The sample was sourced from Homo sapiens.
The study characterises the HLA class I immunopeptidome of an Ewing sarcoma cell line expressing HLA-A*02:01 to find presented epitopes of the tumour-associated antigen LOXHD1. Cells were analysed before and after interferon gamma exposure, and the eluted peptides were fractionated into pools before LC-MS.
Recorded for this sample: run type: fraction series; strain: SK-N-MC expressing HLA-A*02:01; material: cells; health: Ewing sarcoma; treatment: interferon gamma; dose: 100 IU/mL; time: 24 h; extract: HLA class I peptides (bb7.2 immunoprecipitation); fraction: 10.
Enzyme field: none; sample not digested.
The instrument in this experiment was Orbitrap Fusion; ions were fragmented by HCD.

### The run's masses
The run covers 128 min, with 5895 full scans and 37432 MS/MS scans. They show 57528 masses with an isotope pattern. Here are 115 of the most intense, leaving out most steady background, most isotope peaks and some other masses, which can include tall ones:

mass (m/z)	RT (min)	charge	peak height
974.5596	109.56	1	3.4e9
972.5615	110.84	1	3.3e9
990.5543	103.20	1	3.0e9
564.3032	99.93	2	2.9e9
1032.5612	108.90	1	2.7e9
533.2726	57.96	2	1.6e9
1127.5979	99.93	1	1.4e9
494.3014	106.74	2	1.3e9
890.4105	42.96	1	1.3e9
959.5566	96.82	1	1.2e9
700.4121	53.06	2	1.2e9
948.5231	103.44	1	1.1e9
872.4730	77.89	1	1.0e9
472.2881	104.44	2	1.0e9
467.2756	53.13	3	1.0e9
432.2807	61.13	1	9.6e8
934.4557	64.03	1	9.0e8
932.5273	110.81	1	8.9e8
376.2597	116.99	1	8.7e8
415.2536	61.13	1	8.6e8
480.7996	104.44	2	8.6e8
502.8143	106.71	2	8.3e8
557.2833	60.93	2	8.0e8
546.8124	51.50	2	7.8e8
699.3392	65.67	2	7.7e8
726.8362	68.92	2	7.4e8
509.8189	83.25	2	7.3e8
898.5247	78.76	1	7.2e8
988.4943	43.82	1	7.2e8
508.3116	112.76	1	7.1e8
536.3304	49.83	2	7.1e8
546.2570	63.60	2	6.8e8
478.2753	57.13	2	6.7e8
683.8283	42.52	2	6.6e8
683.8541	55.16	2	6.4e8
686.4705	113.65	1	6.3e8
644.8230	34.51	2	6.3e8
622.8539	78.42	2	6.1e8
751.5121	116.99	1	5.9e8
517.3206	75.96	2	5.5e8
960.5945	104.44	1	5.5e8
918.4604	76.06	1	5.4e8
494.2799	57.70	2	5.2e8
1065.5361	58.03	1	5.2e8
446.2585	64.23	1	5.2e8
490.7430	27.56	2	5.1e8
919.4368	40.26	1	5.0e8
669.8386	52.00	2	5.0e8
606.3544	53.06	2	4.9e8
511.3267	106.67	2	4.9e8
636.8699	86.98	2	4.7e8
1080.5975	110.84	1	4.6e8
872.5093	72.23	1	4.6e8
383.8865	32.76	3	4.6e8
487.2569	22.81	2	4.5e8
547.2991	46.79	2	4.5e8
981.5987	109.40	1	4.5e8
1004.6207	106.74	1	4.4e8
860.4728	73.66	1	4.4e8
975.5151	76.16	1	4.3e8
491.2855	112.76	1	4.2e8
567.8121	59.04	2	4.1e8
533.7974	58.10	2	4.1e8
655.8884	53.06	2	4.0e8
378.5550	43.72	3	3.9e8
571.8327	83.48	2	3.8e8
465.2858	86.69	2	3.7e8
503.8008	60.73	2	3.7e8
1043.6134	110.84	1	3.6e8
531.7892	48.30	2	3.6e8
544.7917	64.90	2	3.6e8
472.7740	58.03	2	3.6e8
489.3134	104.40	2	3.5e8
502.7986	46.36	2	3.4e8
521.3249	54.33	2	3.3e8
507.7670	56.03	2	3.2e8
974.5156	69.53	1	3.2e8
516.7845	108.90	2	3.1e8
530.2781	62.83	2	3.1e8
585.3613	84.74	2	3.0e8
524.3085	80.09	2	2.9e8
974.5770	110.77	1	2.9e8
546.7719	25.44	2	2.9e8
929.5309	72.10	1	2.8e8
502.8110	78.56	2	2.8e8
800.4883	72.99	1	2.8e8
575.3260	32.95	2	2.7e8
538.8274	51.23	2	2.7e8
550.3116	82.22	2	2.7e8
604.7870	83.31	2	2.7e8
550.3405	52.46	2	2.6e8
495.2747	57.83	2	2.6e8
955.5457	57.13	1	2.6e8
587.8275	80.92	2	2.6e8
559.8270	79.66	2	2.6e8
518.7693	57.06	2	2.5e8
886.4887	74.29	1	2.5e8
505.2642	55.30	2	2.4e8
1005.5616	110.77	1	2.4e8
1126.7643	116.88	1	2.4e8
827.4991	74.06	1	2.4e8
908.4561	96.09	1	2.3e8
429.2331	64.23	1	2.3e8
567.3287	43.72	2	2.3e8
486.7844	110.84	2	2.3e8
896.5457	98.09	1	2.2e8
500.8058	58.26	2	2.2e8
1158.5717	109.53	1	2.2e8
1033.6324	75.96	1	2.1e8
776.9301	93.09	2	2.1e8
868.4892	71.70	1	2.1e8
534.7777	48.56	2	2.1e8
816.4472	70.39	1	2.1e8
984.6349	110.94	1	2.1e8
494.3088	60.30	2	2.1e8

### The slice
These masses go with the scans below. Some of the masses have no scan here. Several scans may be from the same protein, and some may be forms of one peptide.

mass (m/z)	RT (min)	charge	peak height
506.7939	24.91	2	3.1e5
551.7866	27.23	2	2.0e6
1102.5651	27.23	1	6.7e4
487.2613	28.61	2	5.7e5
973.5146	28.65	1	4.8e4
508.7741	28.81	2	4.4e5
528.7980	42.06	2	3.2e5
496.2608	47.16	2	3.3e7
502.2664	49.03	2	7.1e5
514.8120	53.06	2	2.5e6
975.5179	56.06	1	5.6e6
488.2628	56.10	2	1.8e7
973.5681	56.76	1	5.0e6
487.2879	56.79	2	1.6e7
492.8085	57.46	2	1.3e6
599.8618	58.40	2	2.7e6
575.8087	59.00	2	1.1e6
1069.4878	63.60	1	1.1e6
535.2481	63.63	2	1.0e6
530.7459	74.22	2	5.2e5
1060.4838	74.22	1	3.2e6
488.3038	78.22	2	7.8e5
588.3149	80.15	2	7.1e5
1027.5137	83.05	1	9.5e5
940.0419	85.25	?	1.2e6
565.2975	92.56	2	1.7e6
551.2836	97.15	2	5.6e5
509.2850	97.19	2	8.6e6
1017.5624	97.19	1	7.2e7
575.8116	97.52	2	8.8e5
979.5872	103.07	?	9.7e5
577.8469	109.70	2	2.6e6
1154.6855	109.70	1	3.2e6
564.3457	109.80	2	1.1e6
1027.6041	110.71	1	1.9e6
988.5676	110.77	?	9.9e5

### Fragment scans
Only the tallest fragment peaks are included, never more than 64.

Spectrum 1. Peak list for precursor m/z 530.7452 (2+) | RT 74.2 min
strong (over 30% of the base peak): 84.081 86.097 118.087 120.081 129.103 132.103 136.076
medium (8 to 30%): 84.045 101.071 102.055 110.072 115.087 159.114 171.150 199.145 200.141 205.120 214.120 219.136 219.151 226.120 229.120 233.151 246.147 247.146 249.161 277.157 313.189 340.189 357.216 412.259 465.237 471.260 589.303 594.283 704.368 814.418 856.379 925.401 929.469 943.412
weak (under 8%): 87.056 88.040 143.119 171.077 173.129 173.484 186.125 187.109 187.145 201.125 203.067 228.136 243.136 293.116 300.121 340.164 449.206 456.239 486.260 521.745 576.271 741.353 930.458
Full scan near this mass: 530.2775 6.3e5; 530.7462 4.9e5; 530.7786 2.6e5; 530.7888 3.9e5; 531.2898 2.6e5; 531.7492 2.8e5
Ion assignments: 118.087: y1, 205.120: y2, 277.157: b2, 465.237: b4, 594.283: b5, 741.353: b6, 856.379: b7, 943.412: b8, 187.109: y2-H2O, 449.206: y4-H2O, 576.271: b5-H2O, 925.401: b8-H2O, 249.161: a2, 521.745: precursor-H2O 2+, 84.045: imm. E-H2O, 86.097: imm. L/I, 88.040: imm. D, 102.055: imm. E, 120.081: imm. F, 136.076: imm. Y
Candidates:
1. YLSTEFDSV (99%)
Probable co-eluting peptide: VVNVYEPQL, charge 2, m/z 530.79; its peaks: 132.103: y1, 199.145: b2, 313.189: b3, 357.216: y3, 412.259: b4, 486.260: y4, 704.368: b6

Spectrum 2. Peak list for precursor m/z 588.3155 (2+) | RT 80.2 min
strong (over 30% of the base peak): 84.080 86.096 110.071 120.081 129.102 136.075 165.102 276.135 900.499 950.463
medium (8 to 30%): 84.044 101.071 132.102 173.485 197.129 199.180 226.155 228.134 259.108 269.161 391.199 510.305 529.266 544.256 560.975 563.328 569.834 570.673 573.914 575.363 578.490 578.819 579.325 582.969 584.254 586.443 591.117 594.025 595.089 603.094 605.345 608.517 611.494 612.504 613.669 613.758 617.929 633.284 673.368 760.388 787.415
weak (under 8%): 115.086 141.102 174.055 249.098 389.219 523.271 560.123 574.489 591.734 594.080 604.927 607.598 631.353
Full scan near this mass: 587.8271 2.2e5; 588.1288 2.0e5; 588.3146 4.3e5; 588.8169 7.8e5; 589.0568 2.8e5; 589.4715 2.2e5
Ion assignments: 132.102: y1, 269.161: y2, 510.305: y4, 673.368: y5, 787.415: y6, 900.499: y7, 276.135: b2, 389.219: b3, 259.108: b2-NH3, 391.199: int. LNY, 84.044: imm. Q-NH3, 86.096: imm. L/I, 101.071: imm. Q, 110.071: imm. H, 120.081: imm. F, 136.075: imm. Y
Candidates:
1. FQLNYLQHL (98%)

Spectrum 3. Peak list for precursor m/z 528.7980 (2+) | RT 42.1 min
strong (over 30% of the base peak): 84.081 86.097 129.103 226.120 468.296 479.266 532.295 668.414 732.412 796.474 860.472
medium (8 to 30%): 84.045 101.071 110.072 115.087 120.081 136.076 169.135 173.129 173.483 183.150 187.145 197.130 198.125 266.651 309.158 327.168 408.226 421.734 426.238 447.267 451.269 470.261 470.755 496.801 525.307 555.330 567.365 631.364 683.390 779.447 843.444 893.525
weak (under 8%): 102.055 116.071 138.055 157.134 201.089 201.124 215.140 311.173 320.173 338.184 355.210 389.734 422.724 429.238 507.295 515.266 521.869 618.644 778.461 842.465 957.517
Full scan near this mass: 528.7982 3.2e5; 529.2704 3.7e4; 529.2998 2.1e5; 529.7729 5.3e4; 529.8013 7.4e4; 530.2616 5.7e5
Ion assignments: 532.295: y4, 266.651: y4 2+, 631.364: y5, 732.412: y6, 860.472: y7, 957.517: y8, 479.266: y8 2+, 197.130: b2, 426.238: b4, 525.307: b5, 468.296: y4-CH4SO, 515.266: y4-NH3, 567.365: y5-CH4SO, 668.414: y6-CH4SO, 796.474: y7-CH4SO, 842.465: y7-H2O, 843.444: y7-NH3, 421.734: y7-H2O 2+, 893.525: y8-CH4SO, 447.267: y8-CH4SO 2+, 470.261: y8-H2O 2+, 470.755: y8-NH3 2+, 408.226: b4-H2O, 507.295: b5-H2O, 169.135: a2, 496.801: precursor-CH4SO 2+, 173.129: int. TV-CO, 198.125: int. PQ-CO, 201.124: int. TV, 226.120: int. PQ, 309.158: int. PQT-H2O, 327.168: int. PQT, 84.045: imm. Q-NH3, 86.097: imm. L/I, 101.071: imm. Q
Candidates:
1. VPQTVPM(+15.99)RL (95%)

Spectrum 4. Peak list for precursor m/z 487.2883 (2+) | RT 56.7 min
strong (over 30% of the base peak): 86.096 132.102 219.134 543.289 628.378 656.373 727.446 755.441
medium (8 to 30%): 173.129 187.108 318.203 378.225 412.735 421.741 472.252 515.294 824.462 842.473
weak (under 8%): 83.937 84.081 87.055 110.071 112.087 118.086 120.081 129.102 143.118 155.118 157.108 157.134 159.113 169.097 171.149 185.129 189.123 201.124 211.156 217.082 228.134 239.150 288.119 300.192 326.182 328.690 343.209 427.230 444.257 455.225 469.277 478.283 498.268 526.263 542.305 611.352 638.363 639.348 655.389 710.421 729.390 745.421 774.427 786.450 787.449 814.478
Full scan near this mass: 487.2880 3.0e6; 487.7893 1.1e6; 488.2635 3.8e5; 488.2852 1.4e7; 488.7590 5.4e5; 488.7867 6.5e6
Ion assignments: 132.102: y1, 219.134: y2, 318.203: y3, 343.209: b3, 472.252: b4, 543.289: b5, 656.373: b6, 328.690: b6 2+, 755.441: b7, 378.225: b7 2+, 842.473: b8, 421.741: b8 2+, 201.124: y2-H2O, 300.192: y3-H2O, 239.150: b2-NH3, 326.182: b3-NH3, 455.225: b4-NH3, 526.263: b5-NH3, 638.363: b6-H2O, 639.348: b6-NH3, 824.462: b8-H2O, 412.735: b8-H2O 2+, 444.257: a4, 515.294: a5, 628.378: a6, 727.446: a7, 814.478: a8, 478.283: precursor-H2O 2+, 157.134: int. AI-CO, 159.113: int. VS-CO, 169.097: int. VS-H2O, 185.129: int. AI, 187.108: int. VS, 217.082: int. SE, 288.119: int. SEA, 86.096: imm. L/I, 112.087: imm. R-NH3
Candidates:
1. RVSEAIVSI (99%)

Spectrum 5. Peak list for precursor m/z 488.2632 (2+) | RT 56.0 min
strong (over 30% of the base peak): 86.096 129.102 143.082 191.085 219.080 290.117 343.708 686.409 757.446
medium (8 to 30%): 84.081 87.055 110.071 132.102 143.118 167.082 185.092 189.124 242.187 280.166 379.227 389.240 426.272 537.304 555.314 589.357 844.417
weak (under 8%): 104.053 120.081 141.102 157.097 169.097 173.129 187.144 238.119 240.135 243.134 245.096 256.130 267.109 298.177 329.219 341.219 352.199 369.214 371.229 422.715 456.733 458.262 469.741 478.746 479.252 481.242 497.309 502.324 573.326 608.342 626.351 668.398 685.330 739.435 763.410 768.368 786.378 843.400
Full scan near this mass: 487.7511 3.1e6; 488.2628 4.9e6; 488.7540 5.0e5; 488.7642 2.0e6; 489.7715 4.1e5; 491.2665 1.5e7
Ion assignments: 132.102: y1, 389.240: y3, 502.324: y4, 589.357: y5, 686.409: y6, 343.708: y6 2+, 757.446: y7, 379.227: y7 2+, 219.080: b2, 290.117: b3, 844.417: b8, 422.715: b8 2+, 243.134: y2-H2O, 371.229: y3-H2O, 668.398: y6-H2O, 739.435: y7-H2O, 191.085: a2, 141.102: int. AP-CO, 157.097: int. PS-CO, 167.082: int. PS-H2O, 169.097: int. AP, 185.092: int. PS, 238.119: int. APS-H2O, 242.187: int. LK, 256.130: int. APS, 280.166: int. PSL-H2O, 298.177: int. PSL, 329.219: int. SLK, 369.214: int. APSL, 426.272: int. PSLK, 458.262: int. SLKE, 555.314: int. PSLKE, 84.081: imm. K-NH3, 86.096: imm. L/I, 104.053: imm. M
Candidates:
1. SMAPSLKEL (99%)

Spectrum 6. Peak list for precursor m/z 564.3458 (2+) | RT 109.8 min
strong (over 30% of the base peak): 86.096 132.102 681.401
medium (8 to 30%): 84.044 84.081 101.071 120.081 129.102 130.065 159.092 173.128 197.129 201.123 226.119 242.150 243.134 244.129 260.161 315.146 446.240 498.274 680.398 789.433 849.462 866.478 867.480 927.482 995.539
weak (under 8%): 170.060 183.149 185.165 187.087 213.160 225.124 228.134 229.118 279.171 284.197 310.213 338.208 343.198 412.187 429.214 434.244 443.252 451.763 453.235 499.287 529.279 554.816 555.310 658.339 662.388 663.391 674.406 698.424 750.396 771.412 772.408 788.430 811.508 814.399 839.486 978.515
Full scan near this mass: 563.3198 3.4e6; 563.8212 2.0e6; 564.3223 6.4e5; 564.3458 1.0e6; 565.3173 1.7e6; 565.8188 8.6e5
Ion assignments: 213.160: b2, 284.197: b3, 698.424: b7, 811.508: b8, 228.134: y2-H2O, 229.118: y2-NH3, 185.165: a2, 84.044: imm. Q-NH3, 86.096: imm. L/I, 101.071: imm. Q, 120.081: imm. F
Candidates:
1. VIAPLFGIAQV (80%)
2. IVPGAFLGLQL (10%)
The fragments do not clearly separate these candidates.

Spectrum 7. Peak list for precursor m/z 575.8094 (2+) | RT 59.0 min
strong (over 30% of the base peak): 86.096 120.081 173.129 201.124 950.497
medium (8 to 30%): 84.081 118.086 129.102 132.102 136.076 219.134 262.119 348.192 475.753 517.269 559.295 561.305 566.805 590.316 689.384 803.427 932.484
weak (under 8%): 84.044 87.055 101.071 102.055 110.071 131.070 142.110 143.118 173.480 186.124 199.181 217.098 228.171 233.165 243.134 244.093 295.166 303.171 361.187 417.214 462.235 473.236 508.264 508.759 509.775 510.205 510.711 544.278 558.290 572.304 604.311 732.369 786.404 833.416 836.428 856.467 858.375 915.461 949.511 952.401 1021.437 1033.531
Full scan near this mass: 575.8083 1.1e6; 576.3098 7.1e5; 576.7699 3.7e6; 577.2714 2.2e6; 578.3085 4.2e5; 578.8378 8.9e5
Ion assignments: 118.086: y1, 219.134: y2, 590.316: y5, 803.427: y7, 950.497: y8, 475.753: y8 2+, 201.124: b2, 348.192: b3, 462.235: b4, 561.305: b5, 932.484: b8, 1033.531: b9, 517.269: b9 2+, 572.304: y5-H2O, 544.278: b5-NH3, 915.461: b8-NH3, 508.264: b9-H2O 2+, 508.759: b9-NH3 2+, 173.129: a2, 566.805: precursor-H2O 2+, 228.171: int. VK, 244.093: int. DQ, 262.119: int. FN, 361.187: int. FNV, 473.236: int. KDQT, 84.044: imm. Q-NH3, 84.081: imm. K-NH3, 86.096: imm. L/I, 87.055: imm. N, 101.071: imm. Q, 120.081: imm. F
Candidates:
1. SLFNVKDQTV (99%)

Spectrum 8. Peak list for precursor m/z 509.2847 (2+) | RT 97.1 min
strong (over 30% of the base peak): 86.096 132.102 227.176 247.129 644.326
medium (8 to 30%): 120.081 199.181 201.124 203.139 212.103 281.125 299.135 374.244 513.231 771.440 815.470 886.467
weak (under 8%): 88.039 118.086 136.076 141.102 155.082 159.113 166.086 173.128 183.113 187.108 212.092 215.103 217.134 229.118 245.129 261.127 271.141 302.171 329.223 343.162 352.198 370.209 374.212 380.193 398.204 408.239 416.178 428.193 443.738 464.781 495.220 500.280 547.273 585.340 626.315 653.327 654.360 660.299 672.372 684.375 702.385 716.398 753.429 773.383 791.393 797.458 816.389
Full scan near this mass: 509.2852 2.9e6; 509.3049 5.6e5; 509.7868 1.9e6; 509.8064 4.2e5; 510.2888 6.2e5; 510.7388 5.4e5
Ion assignments: 132.102: y1, 247.129: y2, 547.273: y6, 644.326: y7, 791.393: y8, 227.176: b2, 374.244: b3, 585.340: b6, 672.372: b7, 771.440: b8, 886.467: b9, 229.118: y2-H2O, 626.315: y7-H2O, 773.383: y8-H2O, 654.360: b7-H2O, 753.429: b8-H2O, 199.181: a2, 500.280: precursor-H2O 2+, 155.082: int. PG, 159.113: int. SV-CO, 187.108: int. SV, 212.103: int. PGG, 215.103: int. VD, 217.134: int. FP-CO, 245.129: int. FP, 299.135: int. PGGS, 398.204: int. PGGSV, 513.231: int. PGGSVD, 86.096: imm. L/I, 88.039: imm. D, 120.081: imm. F
Candidates:
1. ILFPGGSVDL (99%)

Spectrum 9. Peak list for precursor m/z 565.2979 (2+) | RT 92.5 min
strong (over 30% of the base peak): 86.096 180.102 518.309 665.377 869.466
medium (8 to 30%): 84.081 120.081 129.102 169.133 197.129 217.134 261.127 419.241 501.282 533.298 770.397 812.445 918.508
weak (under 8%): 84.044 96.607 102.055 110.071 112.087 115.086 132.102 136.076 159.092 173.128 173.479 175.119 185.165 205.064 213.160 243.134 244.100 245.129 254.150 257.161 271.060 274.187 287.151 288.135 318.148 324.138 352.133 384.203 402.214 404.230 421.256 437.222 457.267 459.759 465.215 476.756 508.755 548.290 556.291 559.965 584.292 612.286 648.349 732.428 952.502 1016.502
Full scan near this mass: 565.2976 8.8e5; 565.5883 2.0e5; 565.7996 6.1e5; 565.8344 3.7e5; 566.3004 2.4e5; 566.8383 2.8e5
Ion assignments: 274.187: y2, 421.256: y3, 518.309: y4, 665.377: y5, 812.445: y6, 869.466: y7, 1016.502: y8, 508.755: y8 2+, 261.127: b2, 318.148: b3, 465.215: b4, 612.286: b5, 257.161: y2-NH3, 404.230: y3-NH3, 501.282: y4-NH3, 648.349: y5-NH3, 952.502: y8-CH4SO, 476.756: y8-CH4SO 2+, 197.129: b2-CH4SO, 254.150: b3-CH4SO, 548.290: b5-CH4SO, 437.222: a4, 584.292: a5, 533.298: precursor-CH4SO 2+, 556.291: precursor-H2O 2+, 205.064: int. M(+15.99)G, 217.134: int. FP-CO, 245.129: int. FP, 352.133: int. M(+15.99)GF, 86.096: imm. L/I, 112.087: imm. R-NH3, 120.081: imm. F
Candidates:
1. LM(+15.99)GFFPFRV (99%)

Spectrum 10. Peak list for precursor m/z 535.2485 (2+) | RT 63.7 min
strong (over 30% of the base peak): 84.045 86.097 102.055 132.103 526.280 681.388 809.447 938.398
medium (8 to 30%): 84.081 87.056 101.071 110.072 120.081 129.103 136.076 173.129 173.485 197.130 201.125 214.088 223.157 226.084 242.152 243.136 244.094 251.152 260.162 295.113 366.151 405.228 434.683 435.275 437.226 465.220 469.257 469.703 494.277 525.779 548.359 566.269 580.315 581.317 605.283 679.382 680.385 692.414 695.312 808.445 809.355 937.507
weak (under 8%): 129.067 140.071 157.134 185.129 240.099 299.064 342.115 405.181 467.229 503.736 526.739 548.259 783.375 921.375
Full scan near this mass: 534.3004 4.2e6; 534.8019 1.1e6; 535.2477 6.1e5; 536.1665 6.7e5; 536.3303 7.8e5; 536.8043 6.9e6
Ion assignments: 132.103: y1, 605.283: y5, 295.113: b2, 366.151: b3, 465.220: b4, 566.269: b5, 695.312: b6, 809.355: b7, 938.398: b8, 243.136: y2-H2O, 548.259: b5-H2O, 921.375: b8-NH3, 437.226: a4, 526.739: precursor-NH3 2+, 84.045: imm. E-H2O, 86.097: imm. L/I, 87.056: imm. N, 102.055: imm. E, 120.081: imm. F
Candidates:
1. FM(+15.99)AVTENEL (99%)

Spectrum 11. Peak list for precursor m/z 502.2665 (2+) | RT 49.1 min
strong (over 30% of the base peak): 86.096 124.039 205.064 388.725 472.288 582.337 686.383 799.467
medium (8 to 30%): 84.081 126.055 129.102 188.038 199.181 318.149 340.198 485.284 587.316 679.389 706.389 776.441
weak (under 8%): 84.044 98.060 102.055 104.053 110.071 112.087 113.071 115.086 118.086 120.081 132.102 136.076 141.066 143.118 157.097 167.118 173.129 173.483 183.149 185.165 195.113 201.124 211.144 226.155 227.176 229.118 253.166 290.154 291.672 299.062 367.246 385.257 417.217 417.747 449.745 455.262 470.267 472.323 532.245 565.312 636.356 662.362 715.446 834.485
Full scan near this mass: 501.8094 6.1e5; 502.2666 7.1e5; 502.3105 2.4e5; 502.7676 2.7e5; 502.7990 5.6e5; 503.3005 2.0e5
Ion assignments: 472.288: y4, 587.316: y5, 686.383: y6, 799.467: y7, 205.064: b2, 318.149: b3, 417.217: b4, 532.245: b5, 449.745: b8 2+, 455.262: y4-NH3, 141.066: b2-CH4SO, 834.485: b8-CH4SO, 290.154: a3, 470.267: precursor-CH4SO 2+, 367.246: int. PLR, 86.096: imm. L/I, 104.053: imm. M, 112.087: imm. R-NH3
Candidates:
1. GM(+15.99)IVDPLRS (99%)

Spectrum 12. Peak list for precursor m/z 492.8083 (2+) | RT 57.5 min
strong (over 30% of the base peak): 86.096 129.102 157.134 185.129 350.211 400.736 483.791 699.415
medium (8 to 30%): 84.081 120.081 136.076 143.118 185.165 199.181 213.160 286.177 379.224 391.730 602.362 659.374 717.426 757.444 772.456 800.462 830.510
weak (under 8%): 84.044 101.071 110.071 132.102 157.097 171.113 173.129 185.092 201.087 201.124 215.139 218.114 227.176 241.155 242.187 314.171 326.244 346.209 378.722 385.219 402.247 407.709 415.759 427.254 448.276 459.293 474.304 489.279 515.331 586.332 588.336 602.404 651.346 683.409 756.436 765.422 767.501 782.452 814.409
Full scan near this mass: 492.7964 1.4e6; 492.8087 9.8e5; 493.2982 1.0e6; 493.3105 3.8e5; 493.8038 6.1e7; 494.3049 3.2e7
Ion assignments: 218.114: y2, 346.209: y3, 459.293: y4, 588.336: y5, 659.374: y6, 772.456: y7, 213.160: b2, 326.244: b3, 767.501: b7, 201.087: y2-NH3, 185.165: a2, 314.171: int. LAE, 427.254: int. LLAE, 84.044: imm. E-H2O, 84.081: imm. K-NH3, 86.096: imm. L/I, 101.071: imm. Q
Candidates:
1. VLLAELKQA (99%)

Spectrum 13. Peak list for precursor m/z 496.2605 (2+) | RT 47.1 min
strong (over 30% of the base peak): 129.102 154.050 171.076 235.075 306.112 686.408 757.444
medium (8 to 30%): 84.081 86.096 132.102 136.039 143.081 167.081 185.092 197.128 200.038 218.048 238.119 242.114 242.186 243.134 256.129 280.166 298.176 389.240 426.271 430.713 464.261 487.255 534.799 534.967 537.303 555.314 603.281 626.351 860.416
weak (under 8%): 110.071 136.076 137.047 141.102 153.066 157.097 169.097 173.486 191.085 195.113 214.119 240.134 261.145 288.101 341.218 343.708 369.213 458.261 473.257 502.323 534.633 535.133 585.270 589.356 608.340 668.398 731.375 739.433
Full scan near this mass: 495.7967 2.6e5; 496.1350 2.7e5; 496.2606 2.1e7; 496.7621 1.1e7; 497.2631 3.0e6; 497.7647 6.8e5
Compared with scan 5, the neutral mass is about 15.99 Da heavier. Recurring here: scan 5's y1, y3, y4, y5, y6, y6 2+ and y7. Shifted by that mass, divided by the ion's charge: that scan's b2 to 235.075, b3 to 306.112, b8 to 860.416, b8 2+ to 430.713.
Ion assignments: 132.102: y1, 261.145: y2, 389.240: y3, 502.323: y4, 589.356: y5, 686.408: y6, 343.708: y6 2+, 757.444: y7, 235.075: b2, 306.112: b3, 603.281: b6, 731.375: b7, 860.416: b8, 430.713: b8 2+, 243.134: y2-H2O, 668.398: y6-H2O, 739.433: y7-H2O, 171.076: b2-CH4SO, 242.114: b3-CH4SO, 288.101: b3-H2O, 585.270: b6-H2O, 464.261: precursor-CH4SO 2+, 487.255: precursor-H2O 2+, 141.102: int. AP-CO, 157.097: int. PS-CO, 167.081: int. PS-H2O, 169.097: int. AP, 185.092: int. PS, 238.119: int. APS-H2O, 242.186: int. LK, 256.129: int. APS, 280.166: int. PSL-H2O, 298.176: int. PSL, 369.213: int. APSL, 426.271: int. PSLK, 458.261: int. SLKE, 555.314: int. PSLKE, 84.081: imm. K-NH3, 86.096: imm. L/I
Candidates:
1. SM(+15.99)APSLKEL (99%)

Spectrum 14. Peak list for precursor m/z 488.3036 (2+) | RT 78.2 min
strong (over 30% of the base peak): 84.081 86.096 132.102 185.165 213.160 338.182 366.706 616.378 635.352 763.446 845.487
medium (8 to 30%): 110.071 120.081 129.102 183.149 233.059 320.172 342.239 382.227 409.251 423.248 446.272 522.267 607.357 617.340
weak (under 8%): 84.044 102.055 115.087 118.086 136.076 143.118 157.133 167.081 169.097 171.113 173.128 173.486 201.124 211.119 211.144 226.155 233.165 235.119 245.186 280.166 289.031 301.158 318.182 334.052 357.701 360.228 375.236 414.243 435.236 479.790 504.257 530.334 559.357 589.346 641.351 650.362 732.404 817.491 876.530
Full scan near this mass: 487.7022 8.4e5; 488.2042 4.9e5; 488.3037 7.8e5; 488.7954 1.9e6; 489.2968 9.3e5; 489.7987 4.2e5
Ion assignments: 132.102: y1, 375.236: y3, 446.272: y4, 559.357: y5, 616.378: y6, 763.446: y7, 382.227: y7 2+, 876.530: y8, 213.160: b2, 360.228: b3, 530.334: b5, 201.124: y2-H2O, 414.243: b8-NH3 2+, 185.165: a2, 479.790: precursor-NH3 2+, 143.118: int. GI-CO, 171.113: int. GI, 318.182: int. LFG, 86.096: imm. L/I, 120.081: imm. F
Candidates:
1. VLFGIARSL (99%)
Probable co-eluting peptide: SLHPSLPLL, charge 2, m/z 488.80; its peaks: 245.186: y2, 338.182: b3, 342.239: y3, 435.236: b4, 522.267: b5, 635.352: b6, 732.404: b7, 845.487: b8

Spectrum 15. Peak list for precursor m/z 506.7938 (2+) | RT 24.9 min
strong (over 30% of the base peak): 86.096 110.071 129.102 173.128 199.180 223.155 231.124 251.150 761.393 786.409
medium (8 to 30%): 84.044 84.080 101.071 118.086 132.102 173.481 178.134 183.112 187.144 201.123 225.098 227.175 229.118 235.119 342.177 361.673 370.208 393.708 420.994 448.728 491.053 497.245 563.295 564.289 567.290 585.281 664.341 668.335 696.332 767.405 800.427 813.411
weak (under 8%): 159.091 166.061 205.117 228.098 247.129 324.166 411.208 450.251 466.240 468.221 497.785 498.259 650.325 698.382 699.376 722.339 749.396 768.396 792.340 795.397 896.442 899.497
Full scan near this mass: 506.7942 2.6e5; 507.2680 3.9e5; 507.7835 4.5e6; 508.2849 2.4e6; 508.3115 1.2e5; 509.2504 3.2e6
Ion assignments: 118.086: y1, 205.117: y2, 342.177: y3, 699.376: y7, 786.409: y8, 393.708: y8 2+, 899.497: y9, 450.251: y9 2+, 227.175: b2, 324.166: y3-H2O, 768.396: y8-H2O, 199.180: a2, 497.785: precursor-H2O 2+, 84.080: imm. K-NH3, 86.096: imm. L/I, 110.071: imm. H
Candidates:
1. ILSSAAKHSV (99%)

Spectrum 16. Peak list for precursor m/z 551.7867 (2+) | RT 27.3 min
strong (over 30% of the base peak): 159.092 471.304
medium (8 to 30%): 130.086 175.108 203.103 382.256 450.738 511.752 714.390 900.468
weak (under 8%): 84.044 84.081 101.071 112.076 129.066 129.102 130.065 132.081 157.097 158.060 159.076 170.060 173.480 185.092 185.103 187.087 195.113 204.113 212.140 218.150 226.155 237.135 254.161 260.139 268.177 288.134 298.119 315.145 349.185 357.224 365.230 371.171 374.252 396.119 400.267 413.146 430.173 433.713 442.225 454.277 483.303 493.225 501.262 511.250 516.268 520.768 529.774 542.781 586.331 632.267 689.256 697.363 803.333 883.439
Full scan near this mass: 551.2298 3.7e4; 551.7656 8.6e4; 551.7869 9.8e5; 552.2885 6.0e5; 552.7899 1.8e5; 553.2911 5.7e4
Ion assignments: 218.150: y2, 374.252: y3, 471.304: y4, 586.331: y5, 714.390: y6, 900.468: y7, 450.738: y7 2+, 501.262: y8 2+, 203.103: b2, 632.267: b5, 357.224: y3-NH3, 454.277: y4-NH3, 697.363: y6-NH3, 349.185: y6-NH3 2+, 883.439: y7-NH3, 442.225: y7-NH3 2+, 185.092: b2-H2O, 371.171: b3-H2O, 175.108: a2, 542.781: precursor-H2O 2+, 254.161: int. PR, 260.139: int. TW-CO, 288.134: int. TW, 315.145: int. WQ, 382.256: int. PRK, 430.173: int. WQD, 84.044: imm. Q-NH3, 84.081: imm. K-NH3, 101.071: imm. Q, 159.092: imm. W
Candidates:
1. TTWQDPRKA (99%)

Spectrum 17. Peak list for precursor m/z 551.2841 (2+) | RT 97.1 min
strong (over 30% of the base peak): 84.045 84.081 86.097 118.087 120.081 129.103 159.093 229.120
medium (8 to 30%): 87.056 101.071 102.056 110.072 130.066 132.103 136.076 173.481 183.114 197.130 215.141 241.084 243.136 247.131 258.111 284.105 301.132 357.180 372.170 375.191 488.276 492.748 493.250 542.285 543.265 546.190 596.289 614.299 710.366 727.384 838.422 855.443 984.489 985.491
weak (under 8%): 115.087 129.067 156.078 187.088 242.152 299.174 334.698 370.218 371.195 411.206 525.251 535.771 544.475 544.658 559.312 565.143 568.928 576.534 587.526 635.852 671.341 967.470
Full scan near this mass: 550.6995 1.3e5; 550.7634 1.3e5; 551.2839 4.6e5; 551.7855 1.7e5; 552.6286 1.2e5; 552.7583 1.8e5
Ion assignments: 118.087: y1, 247.131: y2, 375.191: y3, 488.276: y4, 559.312: y5, 243.136: b2, 543.265: b4, 614.299: b5, 727.384: b6, 855.443: b7, 984.489: b8, 229.120: y2-H2O, 357.180: y3-H2O, 411.206: b3-H2O, 525.251: b4-H2O, 596.289: b5-H2O, 838.422: b7-NH3, 102.056: a1, 215.141: a2, 542.285: precursor-H2O 2+, 242.152: int. LQ, 258.111: int. QE, 299.174: int. NAL, 301.132: int. WN, 371.195: int. LQE, 372.170: int. WNA, 84.045: imm. E-H2O, 86.097: imm. L/I, 87.056: imm. N, 101.071: imm. Q, 159.093: imm. W, 985.491: b8 isotope
Candidates:
1. ELWNALQEV (99%)

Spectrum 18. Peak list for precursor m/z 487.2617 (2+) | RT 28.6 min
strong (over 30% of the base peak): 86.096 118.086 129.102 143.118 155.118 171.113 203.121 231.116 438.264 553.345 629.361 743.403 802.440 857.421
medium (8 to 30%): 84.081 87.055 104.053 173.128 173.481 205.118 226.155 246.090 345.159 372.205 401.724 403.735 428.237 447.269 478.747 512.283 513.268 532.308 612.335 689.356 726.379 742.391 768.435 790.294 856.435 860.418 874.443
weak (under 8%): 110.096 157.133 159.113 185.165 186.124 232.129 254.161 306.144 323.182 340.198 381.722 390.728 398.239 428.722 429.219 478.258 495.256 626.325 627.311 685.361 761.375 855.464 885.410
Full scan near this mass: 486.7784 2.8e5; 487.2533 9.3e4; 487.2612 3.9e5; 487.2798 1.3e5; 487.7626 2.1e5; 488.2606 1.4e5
Ion assignments: 118.086: y1, 232.129: y2, 532.308: y5, 629.361: y6, 743.403: y7, 372.205: y7 2+, 874.443: y8, 231.116: b2, 345.159: b3, 742.391: b7, 856.435: b8, 428.722: b8 2+, 612.335: y6-NH3, 726.379: y7-NH3, 857.421: y8-NH3, 203.121: a2, 478.258: precursor-H2O 2+, 478.747: precursor-NH3 2+, 226.155: int. PK, 246.090: int. MN, 340.198: int. NPK, 398.239: int. PKTA, 512.283: int. PKTAN, 84.081: imm. K-NH3, 87.055: imm. N, 104.053: imm. M
Candidates:
1. VMNPKTANV (99%)

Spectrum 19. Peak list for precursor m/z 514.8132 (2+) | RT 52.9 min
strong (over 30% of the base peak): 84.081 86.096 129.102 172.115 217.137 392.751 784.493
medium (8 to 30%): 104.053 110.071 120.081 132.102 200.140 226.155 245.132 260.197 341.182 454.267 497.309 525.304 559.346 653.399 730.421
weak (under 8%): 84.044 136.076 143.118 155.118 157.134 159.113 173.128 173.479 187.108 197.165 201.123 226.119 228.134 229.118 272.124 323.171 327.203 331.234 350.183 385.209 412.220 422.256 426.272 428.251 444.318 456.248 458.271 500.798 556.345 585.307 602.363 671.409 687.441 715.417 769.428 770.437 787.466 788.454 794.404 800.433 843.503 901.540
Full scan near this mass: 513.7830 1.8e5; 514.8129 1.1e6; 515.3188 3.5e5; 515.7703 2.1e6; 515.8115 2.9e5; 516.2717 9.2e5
Ion assignments: 132.102: y1, 260.197: y2, 331.234: y3, 444.318: y4, 559.346: y5, 687.441: y6, 784.493: y7, 392.751: y7 2+, 245.132: b2, 585.307: b5, 769.428: b7, 341.182: b6-NH3 2+, 217.137: a2, 200.140: int. AK, 201.123: int. DI-CO, 226.155: int. PK, 229.118: int. DI, 428.251: int. KDIA, 454.267: int. LPKD, 525.304: int. PKDIA, 653.399: int. PKDIAK, 84.081: imm. K-NH3, 86.096: imm. L/I, 104.053: imm. M
Candidates:
1. MLPKDIAKL (99%)

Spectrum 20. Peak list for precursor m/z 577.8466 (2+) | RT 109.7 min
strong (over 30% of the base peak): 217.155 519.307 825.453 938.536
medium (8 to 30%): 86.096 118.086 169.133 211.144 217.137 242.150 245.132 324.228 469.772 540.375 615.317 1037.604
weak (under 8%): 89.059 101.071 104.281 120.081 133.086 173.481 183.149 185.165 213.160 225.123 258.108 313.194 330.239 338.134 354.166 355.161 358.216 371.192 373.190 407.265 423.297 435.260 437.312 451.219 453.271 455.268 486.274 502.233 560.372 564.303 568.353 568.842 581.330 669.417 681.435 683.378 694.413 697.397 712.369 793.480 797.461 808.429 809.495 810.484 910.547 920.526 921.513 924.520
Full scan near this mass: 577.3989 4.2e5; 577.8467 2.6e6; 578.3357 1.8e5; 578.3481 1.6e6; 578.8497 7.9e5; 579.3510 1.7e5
Ion assignments: 118.086: y1, 217.155: y2, 330.239: y3, 540.375: y5, 669.417: y6, 245.132: b2, 358.216: b3, 486.274: b4, 615.317: b5, 712.369: b6, 825.453: b7, 938.536: b8, 1037.604: b9, 808.429: b7-NH3, 920.526: b8-H2O, 921.513: b8-NH3, 217.137: a2, 797.461: a7, 910.547: a8, 568.842: precursor-H2O 2+, 183.149: int. PL-CO, 185.165: int. LV-CO, 211.144: int. PL, 213.160: int. LV, 242.150: int. LQ, 258.108: int. QE, 324.228: int. PLL, 355.161: int. QEP, 371.192: int. LQE, 373.190: int. MLQ, 423.297: int. PLLV, 453.271: int. EPLL, 502.233: int. MLQE, 86.096: imm. L/I, 101.071: imm. Q
Candidates:
1. LMLQEPLLVV (99%)

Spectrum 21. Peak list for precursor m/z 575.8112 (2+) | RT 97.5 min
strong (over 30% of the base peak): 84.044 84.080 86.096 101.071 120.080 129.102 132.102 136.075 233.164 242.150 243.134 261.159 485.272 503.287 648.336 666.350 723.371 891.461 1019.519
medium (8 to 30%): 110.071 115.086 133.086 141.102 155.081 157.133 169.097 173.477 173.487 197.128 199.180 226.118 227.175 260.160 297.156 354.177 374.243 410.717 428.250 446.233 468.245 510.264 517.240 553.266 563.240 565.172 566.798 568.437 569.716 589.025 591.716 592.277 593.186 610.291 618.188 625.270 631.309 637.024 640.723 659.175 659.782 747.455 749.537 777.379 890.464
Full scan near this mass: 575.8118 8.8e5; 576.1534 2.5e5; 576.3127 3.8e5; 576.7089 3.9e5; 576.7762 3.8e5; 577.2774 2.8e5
Ion assignments: 132.102: y1, 260.160: y2, 428.250: y4, 485.272: y5, 648.336: y6, 777.379: y7, 890.464: y8, 261.159: b2, 374.243: b3, 503.287: b4, 666.350: b5, 723.371: b6, 891.461: b8, 1019.519: b9, 242.150: y2-H2O, 243.134: y2-NH3, 468.245: y5-NH3, 631.309: y6-NH3, 233.164: a2, 141.102: int. PA-CO, 155.081: int. GP, 169.097: int. PA, 199.180: int. LI-CO, 226.118: int. GPA, 227.175: int. LI, 297.156: int. PAQ, 354.177: int. GPAQ, 84.044: imm. E-H2O, 86.096: imm. L/I, 101.071: imm. Q, 120.080: imm. F, 136.075: imm. Y
Candidates:
1. FLIEYGPAQL (99%)

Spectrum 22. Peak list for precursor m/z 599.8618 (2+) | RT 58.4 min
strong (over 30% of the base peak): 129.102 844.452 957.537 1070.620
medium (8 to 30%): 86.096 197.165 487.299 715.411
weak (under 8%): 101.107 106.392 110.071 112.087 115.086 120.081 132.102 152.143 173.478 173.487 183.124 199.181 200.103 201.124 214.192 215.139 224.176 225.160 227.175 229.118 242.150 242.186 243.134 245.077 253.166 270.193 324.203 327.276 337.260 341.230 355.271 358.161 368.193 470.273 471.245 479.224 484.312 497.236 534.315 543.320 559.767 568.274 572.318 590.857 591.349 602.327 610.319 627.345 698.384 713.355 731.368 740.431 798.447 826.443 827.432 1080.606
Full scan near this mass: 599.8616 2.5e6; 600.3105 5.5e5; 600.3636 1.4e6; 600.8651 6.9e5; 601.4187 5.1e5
Ion assignments: 132.102: y1, 487.299: y4, 715.411: y6, 844.452: y7, 957.537: y8, 1070.620: y9, 242.186: b2, 355.271: b3, 484.312: b4, 534.315: b9 2+, 242.150: y2-H2O, 243.134: y2-NH3, 470.273: y4-NH3, 698.384: y6-NH3, 826.443: y7-H2O, 827.432: y7-NH3, 224.176: b2-H2O, 225.160: b2-NH3, 337.260: b3-H2O, 101.107: a1, 214.192: a2, 327.276: a3, 590.857: precursor-H2O 2+, 591.349: precursor-NH3 2+, 199.181: int. II-CO, 200.103: int. AQ, 201.124: int. DL-CO, 227.175: int. II, 229.118: int. DL, 245.077: int. ED, 270.193: int. LR, 341.230: int. LRA, 358.161: int. IED, 471.245: int. IIED, 86.096: imm. L/I, 112.087: imm. R-NH3
Candidates:
1. KIIEDLRAQI (95%)

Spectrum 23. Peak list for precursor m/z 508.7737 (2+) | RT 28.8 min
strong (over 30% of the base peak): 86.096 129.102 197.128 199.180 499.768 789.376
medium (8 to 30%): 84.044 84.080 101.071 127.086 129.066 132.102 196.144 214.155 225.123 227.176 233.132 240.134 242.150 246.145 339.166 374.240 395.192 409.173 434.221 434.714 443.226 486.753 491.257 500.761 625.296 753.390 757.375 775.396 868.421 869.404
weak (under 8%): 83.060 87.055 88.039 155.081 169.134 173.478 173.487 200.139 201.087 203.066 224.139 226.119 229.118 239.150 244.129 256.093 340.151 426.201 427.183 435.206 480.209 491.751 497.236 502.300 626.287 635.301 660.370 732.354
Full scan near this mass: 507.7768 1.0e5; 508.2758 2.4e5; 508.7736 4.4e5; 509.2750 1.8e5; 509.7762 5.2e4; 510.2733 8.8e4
Ion assignments: 132.102: y1, 246.145: y2, 374.240: y3, 502.300: y4, 660.370: y6, 775.396: y7, 242.150: b2, 443.226: b8 2+, 229.118: y2-NH3, 224.139: b2-H2O, 225.123: b2-NH3, 339.166: b3-H2O, 340.151: b3-NH3, 426.201: b4-H2O, 427.183: b4-NH3, 497.236: b5-H2O, 625.296: b6-H2O, 753.390: b7-H2O, 868.421: b8-NH3, 434.221: b8-H2O 2+, 434.714: b8-NH3 2+, 101.071: a1, 214.155: a2, 499.768: precursor-H2O 2+, 203.066: int. DS, 84.044: imm. Q-NH3, 84.080: imm. K-NH3, 86.096: imm. L/I, 87.055: imm. N, 88.039: imm. D
Candidates:
1. QLDSAQKNL (99%)

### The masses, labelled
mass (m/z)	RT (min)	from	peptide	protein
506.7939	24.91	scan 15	ILSSAAKHSV	COMMD4
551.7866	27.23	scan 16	TTWQDPRKA	YAP1 (or a close relative)
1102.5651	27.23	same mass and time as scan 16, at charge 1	TTWQDPRKA	YAP1 (or a close relative)
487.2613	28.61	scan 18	VMNPKTANV	YAP1
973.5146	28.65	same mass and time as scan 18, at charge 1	VMNPKTANV	YAP1
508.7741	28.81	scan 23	QLDSAQKNL	KRBOX4 (or a close relative)
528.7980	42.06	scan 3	VPQTVPM(+15.99)RL	YAP1
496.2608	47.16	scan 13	SM(+15.99)APSLKEL	ICE2
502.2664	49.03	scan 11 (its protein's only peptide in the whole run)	GM(+15.99)IVDPLRS	PSMF1 (rests on one peptide)
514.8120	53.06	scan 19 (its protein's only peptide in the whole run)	MLPKDIAKL	CKS1B (rests on one peptide)
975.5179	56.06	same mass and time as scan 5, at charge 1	SMAPSLKEL	ICE2
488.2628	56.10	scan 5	SMAPSLKEL	ICE2
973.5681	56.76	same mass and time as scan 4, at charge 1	RVSEAIVSI	ABCC4
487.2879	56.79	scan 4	RVSEAIVSI	ABCC4
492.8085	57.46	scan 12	VLLAELKQA	COMMD4
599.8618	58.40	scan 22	KIIEDLRAQI	KRT18 (or a close relative)
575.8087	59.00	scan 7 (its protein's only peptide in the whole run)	SLFNVKDQTV	NR1D1 (rests on one peptide)
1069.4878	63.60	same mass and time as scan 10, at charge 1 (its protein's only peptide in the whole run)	FM(+15.99)AVTENEL	ZNF644 (rests on one peptide)
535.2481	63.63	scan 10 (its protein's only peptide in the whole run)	FM(+15.99)AVTENEL	ZNF644 (rests on one peptide)
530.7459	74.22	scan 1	YLSTEFDSV	KRBOX4
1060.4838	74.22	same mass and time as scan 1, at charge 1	YLSTEFDSV	KRBOX4
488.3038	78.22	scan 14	VLFGIARSL	ABCC4
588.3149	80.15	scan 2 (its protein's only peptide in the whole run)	FQLNYLQHL	SKP2 (rests on one peptide)
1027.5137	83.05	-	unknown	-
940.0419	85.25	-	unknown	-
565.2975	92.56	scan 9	LM(+15.99)GFFPFRV	ICE2
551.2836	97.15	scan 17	ELWNALQEV	ABCC4
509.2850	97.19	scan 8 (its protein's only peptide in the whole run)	ILFPGGSVDL	GGH (rests on one peptide)
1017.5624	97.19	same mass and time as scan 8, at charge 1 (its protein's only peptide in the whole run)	ILFPGGSVDL	GGH (rests on one peptide)
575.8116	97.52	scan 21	FLIEYGPAQL	DCAF1
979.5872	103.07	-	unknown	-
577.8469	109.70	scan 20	LMLQEPLLVV	RPN1
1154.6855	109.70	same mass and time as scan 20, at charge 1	LMLQEPLLVV	RPN1
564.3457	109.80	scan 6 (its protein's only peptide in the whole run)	VIAPLFGIAQV (uncertain)	SLC25A22, if the peptide is right (rests on one peptide)
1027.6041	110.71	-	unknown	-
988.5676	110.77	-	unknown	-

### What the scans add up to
- Scans 1 and 23: 2 peptides of KRAB domain-containing protein 4 (KRBOX4, Q5JUW0). These scans cover residues 24-32 and 131-139 of its 171 residues. 1 of the peptides could also come from a close relative.
- Scans 3, 16 and 18: 3 peptides of Transcriptional coactivator YAP1 (YAP1, P46937). These scans cover residues 72-88 and 197-205 of its 504 residues. 1 of the peptides could also come from a close relative.
- Scans 4, 14 and 17: 3 peptides of ATP-binding cassette sub-family C member 4 (ABCC4, O15439). These scans cover residues 375-383, 776-784 and 1145-1153 of its 1325 residues.
- Scans 5, 9 and 13: 2 peptides of Little elongation complex subunit 2 (ICE2, Q659A1). These scans cover residues 35-43 and 201-209 of its 982 residues.
- Scans 12 and 15: 2 peptides of COMM domain-containing protein 4 (COMMD4, Q9H0A8). These scans cover residues 75-84 and 183-191 of its 199 residues.